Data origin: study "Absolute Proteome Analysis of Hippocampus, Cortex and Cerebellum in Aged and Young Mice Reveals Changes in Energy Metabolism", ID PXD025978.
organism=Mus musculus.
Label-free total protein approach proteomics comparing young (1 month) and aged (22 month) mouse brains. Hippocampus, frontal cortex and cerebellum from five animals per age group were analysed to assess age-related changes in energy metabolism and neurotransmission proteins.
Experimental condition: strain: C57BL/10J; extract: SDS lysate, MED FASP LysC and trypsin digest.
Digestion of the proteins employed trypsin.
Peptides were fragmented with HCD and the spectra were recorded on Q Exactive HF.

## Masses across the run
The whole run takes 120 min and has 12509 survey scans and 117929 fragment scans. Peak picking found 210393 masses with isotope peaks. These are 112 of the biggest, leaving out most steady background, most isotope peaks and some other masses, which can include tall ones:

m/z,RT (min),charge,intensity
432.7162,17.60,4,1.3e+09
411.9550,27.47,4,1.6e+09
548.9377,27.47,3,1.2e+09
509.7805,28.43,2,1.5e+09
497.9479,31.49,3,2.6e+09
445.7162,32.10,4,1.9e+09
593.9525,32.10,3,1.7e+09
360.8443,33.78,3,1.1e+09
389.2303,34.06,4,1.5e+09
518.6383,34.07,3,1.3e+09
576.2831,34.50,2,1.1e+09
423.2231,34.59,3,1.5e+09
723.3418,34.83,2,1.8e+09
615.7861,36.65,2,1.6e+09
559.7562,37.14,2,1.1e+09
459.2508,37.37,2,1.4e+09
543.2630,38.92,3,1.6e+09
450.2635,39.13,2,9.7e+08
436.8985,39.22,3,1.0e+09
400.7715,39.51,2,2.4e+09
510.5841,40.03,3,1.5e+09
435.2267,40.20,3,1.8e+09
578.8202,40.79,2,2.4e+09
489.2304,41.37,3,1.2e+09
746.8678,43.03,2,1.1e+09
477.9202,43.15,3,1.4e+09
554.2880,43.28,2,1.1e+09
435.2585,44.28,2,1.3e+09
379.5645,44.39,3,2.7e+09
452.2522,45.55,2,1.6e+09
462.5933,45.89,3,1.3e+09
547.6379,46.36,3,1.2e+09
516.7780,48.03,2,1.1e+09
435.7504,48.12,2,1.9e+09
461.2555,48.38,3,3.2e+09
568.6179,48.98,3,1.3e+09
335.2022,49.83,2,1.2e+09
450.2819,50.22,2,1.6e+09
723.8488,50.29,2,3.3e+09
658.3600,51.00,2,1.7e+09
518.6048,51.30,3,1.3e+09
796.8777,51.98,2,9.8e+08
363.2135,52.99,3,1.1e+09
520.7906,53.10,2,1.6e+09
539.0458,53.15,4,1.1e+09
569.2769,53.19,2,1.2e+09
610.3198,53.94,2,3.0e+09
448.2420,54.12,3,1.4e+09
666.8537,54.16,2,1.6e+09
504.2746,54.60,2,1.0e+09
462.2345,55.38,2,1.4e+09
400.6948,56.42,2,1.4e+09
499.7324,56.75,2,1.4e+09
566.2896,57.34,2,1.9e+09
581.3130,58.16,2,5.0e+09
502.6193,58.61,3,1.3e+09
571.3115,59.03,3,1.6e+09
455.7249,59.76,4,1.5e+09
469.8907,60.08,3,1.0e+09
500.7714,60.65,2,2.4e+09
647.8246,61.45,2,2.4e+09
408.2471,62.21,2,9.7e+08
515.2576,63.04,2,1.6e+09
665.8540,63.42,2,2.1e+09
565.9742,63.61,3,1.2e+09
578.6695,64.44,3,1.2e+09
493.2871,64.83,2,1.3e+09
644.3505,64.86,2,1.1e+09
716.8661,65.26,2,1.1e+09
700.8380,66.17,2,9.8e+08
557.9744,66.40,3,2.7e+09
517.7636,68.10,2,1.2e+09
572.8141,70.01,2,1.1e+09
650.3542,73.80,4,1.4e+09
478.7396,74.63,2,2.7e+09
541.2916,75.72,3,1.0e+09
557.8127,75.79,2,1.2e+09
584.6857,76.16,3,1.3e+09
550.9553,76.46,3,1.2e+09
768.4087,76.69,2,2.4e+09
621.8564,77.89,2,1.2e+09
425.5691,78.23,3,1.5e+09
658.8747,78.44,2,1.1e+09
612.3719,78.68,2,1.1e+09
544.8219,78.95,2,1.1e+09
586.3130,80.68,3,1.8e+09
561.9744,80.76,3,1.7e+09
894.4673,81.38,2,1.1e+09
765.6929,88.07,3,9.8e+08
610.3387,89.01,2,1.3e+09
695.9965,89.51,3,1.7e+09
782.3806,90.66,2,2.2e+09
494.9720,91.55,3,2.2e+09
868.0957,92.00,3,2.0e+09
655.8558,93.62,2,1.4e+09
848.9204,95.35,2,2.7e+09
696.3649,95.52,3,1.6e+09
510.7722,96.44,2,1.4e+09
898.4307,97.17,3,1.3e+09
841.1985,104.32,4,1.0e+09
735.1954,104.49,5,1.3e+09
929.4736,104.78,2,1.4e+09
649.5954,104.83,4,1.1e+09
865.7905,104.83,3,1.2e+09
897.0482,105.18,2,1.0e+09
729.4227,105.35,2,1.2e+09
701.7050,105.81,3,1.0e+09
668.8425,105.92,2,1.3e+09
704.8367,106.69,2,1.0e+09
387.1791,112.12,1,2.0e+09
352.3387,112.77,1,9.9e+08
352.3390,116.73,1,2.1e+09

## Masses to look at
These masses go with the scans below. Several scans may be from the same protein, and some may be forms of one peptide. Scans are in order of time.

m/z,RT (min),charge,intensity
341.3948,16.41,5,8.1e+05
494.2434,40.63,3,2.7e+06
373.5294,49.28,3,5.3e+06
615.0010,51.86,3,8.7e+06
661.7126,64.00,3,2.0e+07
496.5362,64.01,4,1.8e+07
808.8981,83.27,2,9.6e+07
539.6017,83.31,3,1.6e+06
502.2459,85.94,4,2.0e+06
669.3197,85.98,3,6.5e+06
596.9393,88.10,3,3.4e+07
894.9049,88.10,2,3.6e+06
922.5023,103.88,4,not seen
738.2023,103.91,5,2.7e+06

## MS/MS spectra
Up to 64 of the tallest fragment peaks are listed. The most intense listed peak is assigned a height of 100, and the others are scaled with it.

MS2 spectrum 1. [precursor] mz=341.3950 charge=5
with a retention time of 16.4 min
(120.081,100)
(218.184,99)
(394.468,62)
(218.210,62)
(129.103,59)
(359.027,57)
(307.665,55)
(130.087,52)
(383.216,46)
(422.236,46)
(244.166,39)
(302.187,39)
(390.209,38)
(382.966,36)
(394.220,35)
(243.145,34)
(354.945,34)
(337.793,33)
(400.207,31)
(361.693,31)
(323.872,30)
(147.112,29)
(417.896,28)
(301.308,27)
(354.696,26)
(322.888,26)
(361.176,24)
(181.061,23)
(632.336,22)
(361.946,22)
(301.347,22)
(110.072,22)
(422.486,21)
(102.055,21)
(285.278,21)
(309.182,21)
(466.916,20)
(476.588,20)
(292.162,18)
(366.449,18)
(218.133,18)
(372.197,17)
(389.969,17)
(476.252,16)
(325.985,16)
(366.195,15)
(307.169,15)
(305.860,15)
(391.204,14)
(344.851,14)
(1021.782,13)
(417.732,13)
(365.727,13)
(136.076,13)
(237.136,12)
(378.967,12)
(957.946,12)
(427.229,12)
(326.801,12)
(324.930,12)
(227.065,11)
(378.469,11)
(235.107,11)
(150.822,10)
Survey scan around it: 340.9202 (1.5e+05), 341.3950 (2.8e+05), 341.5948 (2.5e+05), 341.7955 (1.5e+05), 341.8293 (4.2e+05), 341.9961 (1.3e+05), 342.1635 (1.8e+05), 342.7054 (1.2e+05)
Annotated peaks: no ion series assigned
Interpretation: no confident match

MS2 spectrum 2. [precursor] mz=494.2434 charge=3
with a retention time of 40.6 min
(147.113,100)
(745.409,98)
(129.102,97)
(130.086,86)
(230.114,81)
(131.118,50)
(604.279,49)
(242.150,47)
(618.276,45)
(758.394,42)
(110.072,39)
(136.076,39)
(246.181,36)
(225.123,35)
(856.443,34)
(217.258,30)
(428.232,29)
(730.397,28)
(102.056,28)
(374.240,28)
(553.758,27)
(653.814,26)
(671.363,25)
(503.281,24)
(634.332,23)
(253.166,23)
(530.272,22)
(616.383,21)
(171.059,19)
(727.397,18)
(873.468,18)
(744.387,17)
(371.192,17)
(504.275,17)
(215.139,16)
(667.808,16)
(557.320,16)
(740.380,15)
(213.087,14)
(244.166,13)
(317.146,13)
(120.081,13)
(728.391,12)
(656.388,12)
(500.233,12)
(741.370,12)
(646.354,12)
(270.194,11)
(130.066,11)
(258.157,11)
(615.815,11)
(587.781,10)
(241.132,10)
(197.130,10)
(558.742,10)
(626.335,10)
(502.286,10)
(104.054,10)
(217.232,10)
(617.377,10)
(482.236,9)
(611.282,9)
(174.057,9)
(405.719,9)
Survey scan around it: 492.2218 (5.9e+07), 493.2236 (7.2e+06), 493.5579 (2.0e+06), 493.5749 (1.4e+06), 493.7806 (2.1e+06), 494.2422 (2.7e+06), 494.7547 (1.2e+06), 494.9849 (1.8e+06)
Annotated peaks: {"102.06": "immonium E", "104.05": "immonium M", "129.10": "y1-H2O", "130.09": "y1-NH3", "147.11": "y1", "246.18": "y2", "253.17": "b2-NH3", "270.19": "b2", "530.27": "b4", "553.76": "b8 2+", "618.28": "b9 2+", "646.35": "y5", "667.81": "b10 2+"}
Interpretation: LRMESW[+31.9898]DREVK (fairly high, 85%) or other (very low, 15%)

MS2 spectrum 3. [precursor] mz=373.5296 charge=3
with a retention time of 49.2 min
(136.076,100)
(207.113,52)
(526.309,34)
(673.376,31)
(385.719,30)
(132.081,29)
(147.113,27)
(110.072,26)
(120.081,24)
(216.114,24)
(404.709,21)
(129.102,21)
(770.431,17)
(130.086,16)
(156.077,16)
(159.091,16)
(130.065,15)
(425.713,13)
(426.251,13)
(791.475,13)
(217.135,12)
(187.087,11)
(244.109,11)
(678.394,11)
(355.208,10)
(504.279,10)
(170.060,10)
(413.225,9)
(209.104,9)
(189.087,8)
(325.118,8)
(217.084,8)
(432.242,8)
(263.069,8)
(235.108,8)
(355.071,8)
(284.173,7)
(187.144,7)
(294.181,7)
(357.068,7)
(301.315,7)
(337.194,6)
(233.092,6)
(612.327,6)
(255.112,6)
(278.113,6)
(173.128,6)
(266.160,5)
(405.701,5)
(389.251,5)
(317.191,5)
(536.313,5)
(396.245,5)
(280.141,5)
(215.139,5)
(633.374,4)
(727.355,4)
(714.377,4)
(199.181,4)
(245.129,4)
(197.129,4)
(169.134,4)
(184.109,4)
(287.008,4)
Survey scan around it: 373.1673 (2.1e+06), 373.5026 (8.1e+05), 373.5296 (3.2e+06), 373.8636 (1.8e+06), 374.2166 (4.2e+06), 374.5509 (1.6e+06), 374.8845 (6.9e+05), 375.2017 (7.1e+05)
Annotated peaks: no ion series assigned
Interpretation: none found

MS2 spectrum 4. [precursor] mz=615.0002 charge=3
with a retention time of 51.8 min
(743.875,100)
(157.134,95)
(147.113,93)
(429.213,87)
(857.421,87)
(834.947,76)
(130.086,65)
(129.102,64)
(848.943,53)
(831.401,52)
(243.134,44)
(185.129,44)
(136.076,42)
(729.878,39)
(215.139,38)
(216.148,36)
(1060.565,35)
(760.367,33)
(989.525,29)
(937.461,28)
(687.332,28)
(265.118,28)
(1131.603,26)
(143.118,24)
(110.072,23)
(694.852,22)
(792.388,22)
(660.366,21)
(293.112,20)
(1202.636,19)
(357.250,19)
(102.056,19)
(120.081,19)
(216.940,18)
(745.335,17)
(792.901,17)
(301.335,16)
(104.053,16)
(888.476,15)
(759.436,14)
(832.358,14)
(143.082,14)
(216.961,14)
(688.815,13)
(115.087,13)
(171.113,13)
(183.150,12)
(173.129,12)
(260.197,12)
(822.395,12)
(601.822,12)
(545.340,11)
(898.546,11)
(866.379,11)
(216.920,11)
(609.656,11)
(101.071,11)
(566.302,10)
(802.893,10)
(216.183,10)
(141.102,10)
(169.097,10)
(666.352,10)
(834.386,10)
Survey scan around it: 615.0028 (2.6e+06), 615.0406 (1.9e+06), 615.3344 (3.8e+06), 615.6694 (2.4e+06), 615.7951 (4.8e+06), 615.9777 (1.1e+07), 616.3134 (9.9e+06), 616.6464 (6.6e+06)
Annotated peaks: {"102.06": "immonium E", "115.09": "a2", "129.10": "y1-H2O", "130.09": "y1-NH3", "143.08": "b2", "147.11": "y1", "260.20": "y2", "357.25": "y3", "687.33": "b14 2+", "743.88": "b15 2+", "745.34": "b7", "832.36": "b8", "848.94": "b17 2+", "898.55": "y9"}
Interpretation: AAECRVDSIGSGRAIPIK (fairly high, 90%)

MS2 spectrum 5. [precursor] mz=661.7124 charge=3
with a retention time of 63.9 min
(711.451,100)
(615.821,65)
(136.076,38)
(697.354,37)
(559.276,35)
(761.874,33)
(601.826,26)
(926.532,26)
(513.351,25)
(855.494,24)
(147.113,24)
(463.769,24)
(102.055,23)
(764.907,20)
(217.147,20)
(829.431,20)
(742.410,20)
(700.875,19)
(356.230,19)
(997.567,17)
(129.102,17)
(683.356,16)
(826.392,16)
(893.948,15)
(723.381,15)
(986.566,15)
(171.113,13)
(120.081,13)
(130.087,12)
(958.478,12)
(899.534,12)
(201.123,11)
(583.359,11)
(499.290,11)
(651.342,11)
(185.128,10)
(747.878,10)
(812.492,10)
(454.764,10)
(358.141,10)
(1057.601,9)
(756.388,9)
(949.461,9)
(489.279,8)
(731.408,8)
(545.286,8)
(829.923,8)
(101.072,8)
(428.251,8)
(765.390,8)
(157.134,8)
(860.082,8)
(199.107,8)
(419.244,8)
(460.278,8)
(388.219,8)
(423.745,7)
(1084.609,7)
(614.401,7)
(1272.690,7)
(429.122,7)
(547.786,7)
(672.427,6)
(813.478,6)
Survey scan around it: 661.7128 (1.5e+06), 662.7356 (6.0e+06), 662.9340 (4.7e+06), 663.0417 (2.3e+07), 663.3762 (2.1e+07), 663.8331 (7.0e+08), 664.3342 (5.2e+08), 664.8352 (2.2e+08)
Annotated peaks: {"102.06": "a1", "129.10": "y1-H2O", "130.09": "y1-NH3", "147.11": "y1", "356.23": "y6 2+", "419.24": "b7-H2O 2+", "428.25": "b7 2+", "454.76": "b8-H2O 2+", "463.77": "b8 2+", "499.29": "b9 2+", "513.35": "y4", "614.40": "y5", "711.45": "y6", "742.41": "b6", "812.49": "y7", "855.49": "b7", "899.53": "y8", "926.53": "b8", "986.57": "y9", "997.57": "b9", "1057.60": "y10", "1084.61": "b10", "1272.69": "b12"}
Interpretation: ELRIETIAASSTPTPIRK (high, 99%)

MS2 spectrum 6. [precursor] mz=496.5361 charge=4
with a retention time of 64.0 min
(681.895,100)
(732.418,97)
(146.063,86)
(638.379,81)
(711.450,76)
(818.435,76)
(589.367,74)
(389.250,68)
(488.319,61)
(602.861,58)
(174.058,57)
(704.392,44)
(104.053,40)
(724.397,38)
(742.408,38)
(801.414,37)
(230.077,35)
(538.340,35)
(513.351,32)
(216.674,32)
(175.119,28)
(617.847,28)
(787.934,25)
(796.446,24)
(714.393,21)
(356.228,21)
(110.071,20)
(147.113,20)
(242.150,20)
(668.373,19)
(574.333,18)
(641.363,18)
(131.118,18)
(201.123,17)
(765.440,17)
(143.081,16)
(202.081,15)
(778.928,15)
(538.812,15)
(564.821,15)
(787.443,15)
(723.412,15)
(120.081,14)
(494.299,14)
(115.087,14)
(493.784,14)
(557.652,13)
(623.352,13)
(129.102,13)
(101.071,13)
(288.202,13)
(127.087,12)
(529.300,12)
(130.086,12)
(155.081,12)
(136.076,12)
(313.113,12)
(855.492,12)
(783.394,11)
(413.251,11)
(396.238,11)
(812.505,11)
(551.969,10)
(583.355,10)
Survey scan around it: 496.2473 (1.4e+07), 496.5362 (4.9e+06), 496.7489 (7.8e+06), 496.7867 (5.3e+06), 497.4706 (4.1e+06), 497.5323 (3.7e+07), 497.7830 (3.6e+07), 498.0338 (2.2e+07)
Same neutral mass as scan 5, at another charge and at about the same time. Shared peaks include scan 5's b6, b7, y1, y4, y6, y6 2+ and y7.
Annotated peaks: {"129.10": "y1-H2O", "130.09": "y1-NH3", "147.11": "y1", "356.23": "y6 2+", "493.78": "y9 2+", "513.35": "y4", "529.30": "y10 2+", "564.82": "y11 2+", "623.35": "b5-H2O", "641.36": "b5", "711.45": "y6", "724.40": "b6-H2O", "742.41": "b6", "812.51": "y7", "855.49": "b7"}
Interpretation: ELRIETIAASSTPTPIRK (high, 99%)

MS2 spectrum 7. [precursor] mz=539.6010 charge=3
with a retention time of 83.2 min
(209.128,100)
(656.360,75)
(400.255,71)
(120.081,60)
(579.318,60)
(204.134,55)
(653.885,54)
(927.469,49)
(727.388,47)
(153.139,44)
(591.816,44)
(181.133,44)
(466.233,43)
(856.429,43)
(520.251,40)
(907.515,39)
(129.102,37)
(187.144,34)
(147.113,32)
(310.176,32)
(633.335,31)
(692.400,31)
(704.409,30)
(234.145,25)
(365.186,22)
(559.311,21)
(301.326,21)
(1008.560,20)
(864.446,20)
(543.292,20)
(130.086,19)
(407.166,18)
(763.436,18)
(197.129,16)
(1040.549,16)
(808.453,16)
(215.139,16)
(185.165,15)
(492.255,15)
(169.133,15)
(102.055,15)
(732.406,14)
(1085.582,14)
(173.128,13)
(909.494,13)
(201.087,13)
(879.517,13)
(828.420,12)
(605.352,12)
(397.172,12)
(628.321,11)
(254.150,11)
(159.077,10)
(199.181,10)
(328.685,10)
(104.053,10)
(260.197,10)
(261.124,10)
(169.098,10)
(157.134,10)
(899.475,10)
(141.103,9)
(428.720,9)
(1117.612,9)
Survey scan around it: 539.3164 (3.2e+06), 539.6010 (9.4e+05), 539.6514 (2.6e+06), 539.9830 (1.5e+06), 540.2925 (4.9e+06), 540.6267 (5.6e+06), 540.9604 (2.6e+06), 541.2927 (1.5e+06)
Annotated peaks: {"120.08": "immonium F", "129.10": "y1-H2O", "130.09": "y1-NH3", "147.11": "y1", "261.12": "b2", "543.29": "y9 2+", "591.82": "y10 2+", "899.48": "y7-H2O", "1085.58": "y9"}
Interpretation: [+42.0106]-AFCAPPAYLTHQQK (fairly high, 90%)
Likely also present: VIRGWDEALLTMSK (3+, m/z 540.29): y2 234.15, y3 365.19, y4 466.23, y5 579.32, y6 692.40, b6 727.39, y7 763.44, b7 856.43, b8 927.47, b9 1040.55

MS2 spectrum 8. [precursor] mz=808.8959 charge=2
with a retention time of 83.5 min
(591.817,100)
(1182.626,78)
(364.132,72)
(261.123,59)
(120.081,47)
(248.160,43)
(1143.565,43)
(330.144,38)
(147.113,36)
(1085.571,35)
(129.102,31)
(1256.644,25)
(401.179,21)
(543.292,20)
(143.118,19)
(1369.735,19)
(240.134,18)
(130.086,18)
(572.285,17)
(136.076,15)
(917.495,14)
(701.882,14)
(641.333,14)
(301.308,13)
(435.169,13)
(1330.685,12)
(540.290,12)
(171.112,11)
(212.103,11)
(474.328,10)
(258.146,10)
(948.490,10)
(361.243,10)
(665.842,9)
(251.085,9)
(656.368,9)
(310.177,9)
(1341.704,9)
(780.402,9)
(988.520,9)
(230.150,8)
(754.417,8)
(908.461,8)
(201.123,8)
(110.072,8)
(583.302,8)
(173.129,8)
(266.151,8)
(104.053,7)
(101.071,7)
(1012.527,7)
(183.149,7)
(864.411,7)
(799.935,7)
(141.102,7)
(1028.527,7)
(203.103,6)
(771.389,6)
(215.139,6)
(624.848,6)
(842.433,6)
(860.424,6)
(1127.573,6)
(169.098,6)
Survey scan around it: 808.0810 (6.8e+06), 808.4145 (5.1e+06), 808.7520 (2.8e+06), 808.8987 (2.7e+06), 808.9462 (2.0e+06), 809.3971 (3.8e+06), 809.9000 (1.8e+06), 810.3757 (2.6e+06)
The same neutral mass as scan 7, in a different charge state and at about the same time. The peaks in common include scan 7's b2, y1, y9, y9 2+ and y10 2+.
Annotated peaks: {"101.07": "immonium Q", "110.07": "immonium H", "120.08": "immonium F", "129.10": "y1-H2O", "130.09": "y1-NH3", "136.08": "immonium Y", "141.10": "internal AP-CO", "147.11": "y1", "169.10": "internal AP", "215.14": "internal LT", "251.09": "internal FC", "258.15": "y2-NH3", "261.12": "b2", "266.15": "internal APP", "364.13": "b3", "435.17": "b4", "540.29": "y4", "543.29": "y9 2+", "583.30": "y10-NH3 2+", "591.82": "y10 2+", "641.33": "y5", "754.42": "y6", "988.52": "y8", "1085.57": "y9", "1182.63": "y10"}
Interpretation: [+42.0106]-AFCAPPAYLTHQQK (high, 99%)

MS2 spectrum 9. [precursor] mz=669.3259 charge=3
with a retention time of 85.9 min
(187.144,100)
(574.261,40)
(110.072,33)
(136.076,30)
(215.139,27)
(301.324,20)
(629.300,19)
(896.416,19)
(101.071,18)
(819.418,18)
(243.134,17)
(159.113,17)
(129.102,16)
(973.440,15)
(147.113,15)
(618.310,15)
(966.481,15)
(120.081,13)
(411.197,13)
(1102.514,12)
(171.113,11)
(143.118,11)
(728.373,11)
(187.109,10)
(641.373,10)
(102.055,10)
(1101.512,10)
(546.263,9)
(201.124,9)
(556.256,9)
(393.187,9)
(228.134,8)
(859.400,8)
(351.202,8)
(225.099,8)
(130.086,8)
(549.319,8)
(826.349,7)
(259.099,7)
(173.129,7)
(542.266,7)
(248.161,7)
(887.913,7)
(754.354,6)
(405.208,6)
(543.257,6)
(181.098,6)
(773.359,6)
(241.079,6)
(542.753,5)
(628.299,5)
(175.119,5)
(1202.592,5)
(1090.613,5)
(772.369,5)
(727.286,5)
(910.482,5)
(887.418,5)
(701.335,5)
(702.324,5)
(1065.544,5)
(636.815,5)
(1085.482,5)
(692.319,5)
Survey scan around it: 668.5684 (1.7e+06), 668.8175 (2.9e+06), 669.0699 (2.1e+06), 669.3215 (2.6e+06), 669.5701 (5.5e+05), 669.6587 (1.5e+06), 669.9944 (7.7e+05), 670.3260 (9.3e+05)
Annotated peaks: {"110.07": "immonium H", "120.08": "immonium F", "129.10": "y1-H2O", "130.09": "y1-NH3", "147.11": "y1", "187.11": "y2-NH3", "187.14": "a2", "215.14": "b2", "351.20": "y3", "819.42": "y7", "887.42": "y16-H2O 2+", "887.91": "y16-H2O 2+ isotope", "896.42": "y16 2+", "966.48": "y8", "1065.54": "y9"}
Interpretation: TLSGNIDCHVFPFSHFGK (fairly high, 90%)

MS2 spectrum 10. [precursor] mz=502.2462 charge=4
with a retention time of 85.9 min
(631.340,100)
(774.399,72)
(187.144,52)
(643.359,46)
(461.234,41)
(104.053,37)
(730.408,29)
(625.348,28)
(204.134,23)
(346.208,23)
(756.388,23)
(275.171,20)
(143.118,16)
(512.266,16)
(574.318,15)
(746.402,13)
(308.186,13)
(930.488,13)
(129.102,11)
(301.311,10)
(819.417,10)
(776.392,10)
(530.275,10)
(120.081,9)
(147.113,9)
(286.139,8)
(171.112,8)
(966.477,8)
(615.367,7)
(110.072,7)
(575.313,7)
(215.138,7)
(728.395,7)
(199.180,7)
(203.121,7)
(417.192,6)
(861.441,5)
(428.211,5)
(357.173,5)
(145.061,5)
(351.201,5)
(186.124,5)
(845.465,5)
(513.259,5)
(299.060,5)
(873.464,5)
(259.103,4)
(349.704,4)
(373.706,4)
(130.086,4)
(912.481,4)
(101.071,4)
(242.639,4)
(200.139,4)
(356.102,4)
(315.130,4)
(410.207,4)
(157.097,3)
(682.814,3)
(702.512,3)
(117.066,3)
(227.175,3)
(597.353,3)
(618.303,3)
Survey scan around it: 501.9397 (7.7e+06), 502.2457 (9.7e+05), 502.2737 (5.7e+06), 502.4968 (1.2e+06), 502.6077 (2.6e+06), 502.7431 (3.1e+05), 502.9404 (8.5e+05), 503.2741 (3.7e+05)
The same neutral mass as scan 9, at another charge and at about the same time. Recurring here: that scan's b2, y1, y3, y7 and y8.
Annotated peaks: {"110.07": "immonium H", "120.08": "immonium F", "129.10": "y1-H2O", "130.09": "y1-NH3", "147.11": "y1", "186.12": "y2-H2O", "187.14": "a2", "204.13": "y2", "215.14": "b2", "351.20": "y3", "410.21": "y7 2+", "819.42": "y7", "966.48": "y8"}
Interpretation: TLSGNIDCHVFPFSHFGK (fairly high, 90%)
Likely also present: EMRILMVGLDAAGK (3+, m/z 501.94): y3 275.17, y4 346.21, b3 417.19, y5 461.23, b4 530.28, y6 574.32, y7 631.34, b5 643.36, y8 730.41, b6 774.40, y9 861.44, b7 873.46, b8 930.49

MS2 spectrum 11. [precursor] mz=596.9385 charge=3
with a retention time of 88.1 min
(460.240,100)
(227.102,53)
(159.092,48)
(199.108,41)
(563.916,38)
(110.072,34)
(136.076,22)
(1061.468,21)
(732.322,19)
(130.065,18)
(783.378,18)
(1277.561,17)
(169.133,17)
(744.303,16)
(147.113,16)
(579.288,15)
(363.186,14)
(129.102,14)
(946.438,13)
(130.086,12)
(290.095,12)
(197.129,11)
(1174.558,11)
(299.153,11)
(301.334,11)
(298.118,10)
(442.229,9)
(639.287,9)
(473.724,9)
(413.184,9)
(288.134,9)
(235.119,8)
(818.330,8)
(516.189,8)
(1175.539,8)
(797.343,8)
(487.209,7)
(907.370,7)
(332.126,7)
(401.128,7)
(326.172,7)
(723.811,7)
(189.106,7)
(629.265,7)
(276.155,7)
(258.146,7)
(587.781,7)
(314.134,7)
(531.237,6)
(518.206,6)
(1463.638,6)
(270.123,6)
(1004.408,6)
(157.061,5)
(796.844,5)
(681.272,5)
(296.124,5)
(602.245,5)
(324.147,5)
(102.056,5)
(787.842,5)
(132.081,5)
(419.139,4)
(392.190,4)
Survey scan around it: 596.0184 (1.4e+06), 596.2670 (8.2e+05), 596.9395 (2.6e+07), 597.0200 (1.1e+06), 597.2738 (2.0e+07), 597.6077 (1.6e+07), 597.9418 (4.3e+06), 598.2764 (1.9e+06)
Annotated peaks: {"102.06": "immonium E", "110.07": "immonium H", "129.10": "y1-H2O", "130.09": "y1-NH3", "136.08": "immonium Y", "147.11": "y1", "159.09": "immonium W", "169.13": "a2", "197.13": "b2", "199.11": "internal PE-CO", "227.10": "internal PE", "235.12": "internal HP", "258.15": "y2-H2O", "276.16": "y2", "290.10": "internal WC", "296.12": "internal PSE-H2O", "299.15": "y5 2+", "314.13": "internal PSE", "324.15": "internal WH", "326.17": "b3", "332.13": "internal CLD", "363.19": "y3", "392.19": "y6 2+", "401.13": "internal EWC-H2O", "413.18": "internal PEW", "419.14": "internal EWC", "442.23": "y4-H2O", "460.24": "y4", "473.72": "y7 2+", "487.21": "internal YWH", "516.19": "internal PEWC", "518.21": "internal WCLD", "531.24": "y8 2+", "563.92": "y13 3+", "579.29": "y5-H2O", "587.78": "y9 2+", "639.29": "y10 2+", "723.81": "y11-NH3 2+", "732.32": "y11 2+", "744.30": "internal PEWCLD", "783.38": "y6", "787.84": "y12-H2O 2+", "796.84": "y12 2+", "797.34": "y12 2+ isotope", "946.44": "y7", "1061.47": "y8", "1174.56": "y9", "1277.56": "y10", "1463.64": "y11"}
Interpretation: VPEWCLDYWHPSEK (high, 99%)

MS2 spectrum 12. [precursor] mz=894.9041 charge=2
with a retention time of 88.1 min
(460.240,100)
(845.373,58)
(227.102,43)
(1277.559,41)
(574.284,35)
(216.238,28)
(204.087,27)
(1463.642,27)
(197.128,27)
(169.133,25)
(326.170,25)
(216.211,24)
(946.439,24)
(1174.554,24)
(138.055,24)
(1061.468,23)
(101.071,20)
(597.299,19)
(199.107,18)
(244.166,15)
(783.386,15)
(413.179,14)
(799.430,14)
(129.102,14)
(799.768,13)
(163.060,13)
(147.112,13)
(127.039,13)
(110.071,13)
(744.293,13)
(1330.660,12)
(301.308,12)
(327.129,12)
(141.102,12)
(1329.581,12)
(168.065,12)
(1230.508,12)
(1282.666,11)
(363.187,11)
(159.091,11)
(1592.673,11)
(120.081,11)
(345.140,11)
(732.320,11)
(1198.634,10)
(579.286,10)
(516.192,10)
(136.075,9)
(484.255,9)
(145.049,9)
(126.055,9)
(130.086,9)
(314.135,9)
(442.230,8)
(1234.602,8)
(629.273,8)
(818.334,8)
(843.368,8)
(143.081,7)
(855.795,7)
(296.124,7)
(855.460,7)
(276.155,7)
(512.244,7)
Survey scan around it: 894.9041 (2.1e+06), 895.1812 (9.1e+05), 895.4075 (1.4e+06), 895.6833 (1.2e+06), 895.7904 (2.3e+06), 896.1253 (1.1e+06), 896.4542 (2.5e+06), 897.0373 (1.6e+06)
The same neutral mass as scan 11, at another charge and at about the same time. Recurring here: that scan's y3, y4, y7, y8, y9, y10, y11 and y11 2+.
Annotated peaks: {"110.07": "immonium H", "129.10": "y1-H2O", "130.09": "y1-NH3", "136.08": "immonium Y", "147.11": "y1", "159.09": "immonium W", "169.13": "a2", "197.13": "b2", "199.11": "internal PE-CO", "227.10": "internal PE", "276.16": "y2", "296.12": "internal PSE-H2O", "314.14": "internal PSE", "326.17": "b3", "363.19": "y3", "413.18": "internal PEW", "442.23": "y4-H2O", "460.24": "y4", "516.19": "internal PEWC", "579.29": "y5-H2O", "597.30": "y5", "629.27": "internal PEWCL", "732.32": "y11 2+", "843.37": "b7", "845.37": "y13 2+", "946.44": "y7", "1061.47": "y8", "1174.55": "y9", "1277.56": "y10", "1329.58": "b10", "1463.64": "y11", "1592.67": "y12"}
Interpretation: VPEWCLDYWHPSEK (high, 99%)

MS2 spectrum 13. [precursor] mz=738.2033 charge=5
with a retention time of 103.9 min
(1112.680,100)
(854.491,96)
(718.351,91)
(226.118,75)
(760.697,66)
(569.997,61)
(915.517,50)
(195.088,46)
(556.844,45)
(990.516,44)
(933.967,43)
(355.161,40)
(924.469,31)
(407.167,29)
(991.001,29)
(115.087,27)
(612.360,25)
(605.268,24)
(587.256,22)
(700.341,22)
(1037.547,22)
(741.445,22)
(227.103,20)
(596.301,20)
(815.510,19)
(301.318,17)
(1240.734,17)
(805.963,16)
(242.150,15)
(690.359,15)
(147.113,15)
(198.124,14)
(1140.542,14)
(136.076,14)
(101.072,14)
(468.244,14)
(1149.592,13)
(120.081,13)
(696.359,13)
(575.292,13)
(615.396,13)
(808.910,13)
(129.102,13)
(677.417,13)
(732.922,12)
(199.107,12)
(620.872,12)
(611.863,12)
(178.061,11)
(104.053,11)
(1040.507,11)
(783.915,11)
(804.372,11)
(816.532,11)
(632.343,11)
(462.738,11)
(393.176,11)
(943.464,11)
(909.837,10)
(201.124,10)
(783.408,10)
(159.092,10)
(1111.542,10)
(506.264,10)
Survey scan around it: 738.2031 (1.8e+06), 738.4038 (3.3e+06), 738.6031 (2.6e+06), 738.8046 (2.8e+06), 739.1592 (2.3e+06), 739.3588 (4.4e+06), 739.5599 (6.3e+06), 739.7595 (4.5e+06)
Annotated peaks: {"101.07": "immonium Q", "129.10": "y1-H2O", "147.11": "y1", "159.09": "immonium W", "195.09": "b2", "198.12": "internal PQ-CO", "199.11": "internal PT", "201.12": "y2-NH3", "226.12": "internal PQ", "227.10": "internal PE", "242.15": "internal LQ", "355.16": "internal PEQ", "407.17": "b4", "468.24": "internal LPEQ", "556.84": "y11 2+", "570.00": "y16 3+", "587.26": "b6-H2O", "596.30": "internal PEQIQ", "605.27": "b6", "611.86": "y12-H2O 2+", "612.36": "y12-NH3 2+", "615.40": "y6", "620.87": "y12 2+", "677.42": "y13 2+", "690.36": "a7", "700.34": "b7-H2O", "718.35": "b7", "741.45": "y14 2+", "783.41": "b14 2+", "783.92": "b14 2+ isotope", "805.96": "y15 2+", "815.51": "y8", "854.49": "y16 2+", "915.52": "y24 3+", "933.97": "b16 2+", "943.46": "b9", "990.52": "b17 2+", "1040.51": "b10", "1112.68": "y11", "1240.73": "y12"}
Interpretation: GHPDPTLPQPQRLQWDLPEQIQPSISLALRGAK (high, 99%)

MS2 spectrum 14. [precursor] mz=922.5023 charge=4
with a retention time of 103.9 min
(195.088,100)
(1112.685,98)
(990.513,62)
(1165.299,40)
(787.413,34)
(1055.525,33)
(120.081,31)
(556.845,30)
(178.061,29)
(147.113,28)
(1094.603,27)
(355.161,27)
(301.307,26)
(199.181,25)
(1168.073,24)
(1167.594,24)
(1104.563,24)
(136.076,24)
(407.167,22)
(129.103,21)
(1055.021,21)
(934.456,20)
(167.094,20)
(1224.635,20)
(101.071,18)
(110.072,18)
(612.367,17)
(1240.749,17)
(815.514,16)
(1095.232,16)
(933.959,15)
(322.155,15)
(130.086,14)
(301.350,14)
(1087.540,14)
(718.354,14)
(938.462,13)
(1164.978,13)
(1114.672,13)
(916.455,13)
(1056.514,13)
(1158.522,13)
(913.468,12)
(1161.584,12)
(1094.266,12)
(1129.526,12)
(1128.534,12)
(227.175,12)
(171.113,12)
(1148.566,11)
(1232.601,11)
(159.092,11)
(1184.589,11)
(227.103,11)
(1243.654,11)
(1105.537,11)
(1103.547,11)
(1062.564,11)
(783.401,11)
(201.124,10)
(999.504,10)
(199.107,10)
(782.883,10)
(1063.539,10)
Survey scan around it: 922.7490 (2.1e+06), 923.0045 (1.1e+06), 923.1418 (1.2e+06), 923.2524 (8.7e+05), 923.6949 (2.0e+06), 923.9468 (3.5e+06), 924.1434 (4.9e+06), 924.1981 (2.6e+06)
Same neutral mass as scan 13, in a different charge state and at about the same time. The peaks in common include that scan's b14 2+, b16 2+, b17 2+, y1, y8, y11, y11 2+ and y12.
Annotated peaks: {"101.07": "immonium Q", "110.07": "immonium H", "129.10": "y1-H2O", "130.09": "y1-NH3", "147.11": "y1", "159.09": "immonium W", "167.09": "a2", "171.11": "internal PT-CO", "195.09": "b2", "199.11": "internal PT", "201.12": "y2-NH3", "227.10": "internal PE", "355.16": "internal PEQ", "407.17": "b4", "556.85": "y11 2+", "612.37": "y12-NH3 2+", "718.35": "b7", "783.40": "b14 2+", "815.51": "y8", "933.96": "b16 2+", "934.46": "b16 2+ isotope", "990.51": "b17 2+", "1094.27": "y29 3+", "1094.60": "y29 3+ isotope", "1103.55": "b19 2+", "1112.69": "y11", "1164.98": "y31 3+", "1167.59": "b20 2+", "1240.75": "y12"}
Interpretation: GHPDPTLPQPQRLQWDLPEQIQPSISLALRGAK (fairly high, 90%)

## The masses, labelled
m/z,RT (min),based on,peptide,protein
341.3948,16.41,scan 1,unknown,-
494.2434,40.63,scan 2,LRMESW[+31.9898]DREVK,Ndufb9
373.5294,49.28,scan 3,unknown,-
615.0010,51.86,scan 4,AAECRVDSIGSGRAIPIK,Agap3
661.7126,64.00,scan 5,ELRIETIAASSTPTPIRK,Agap3
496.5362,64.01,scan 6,ELRIETIAASSTPTPIRK,Agap3
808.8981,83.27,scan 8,[+42.0106]-AFCAPPAYLTHQQK,Ndufb9
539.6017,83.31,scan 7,[+42.0106]-AFCAPPAYLTHQQK,Ndufb9
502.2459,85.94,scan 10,TLSGNIDCHVFPFSHFGK,Cpt1c
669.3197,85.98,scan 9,TLSGNIDCHVFPFSHFGK,Cpt1c
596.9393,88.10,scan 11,VPEWCLDYWHPSEK,Ndufb9
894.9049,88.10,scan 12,VPEWCLDYWHPSEK,Ndufb9
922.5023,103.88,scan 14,GHPDPTLPQPQRLQWDLPEQIQPSISLALRGAK,Cpt1c
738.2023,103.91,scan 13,GHPDPTLPQPQRLQWDLPEQIQPSISLALRGAK,Cpt1c

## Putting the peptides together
- Scans 2, 7, 8, 11 and 12: 3 peptides of NADH dehydrogenase [ubiquinone] 1 beta subcomplex subunit 9 (Ndufb9, Q9CQJ8). These scans cover residues 2-15, 99-112 and 128-138 of its 179 residues.
- Scans 4, 5 and 6: 2 peptides of Arf-GAP with GTPase, ANK repeat and PH domain-containing protein 3 (Agap3, Q8VHH5). These scans cover residues 348-365 and 388-405 of its 910 residues.
- Scans 9, 10, 13 and 14: 2 peptides of Palmitoyl thioesterase CPT1C (Cpt1c, Q8BGD5). These scans cover residues 502-552 of its 798 residues.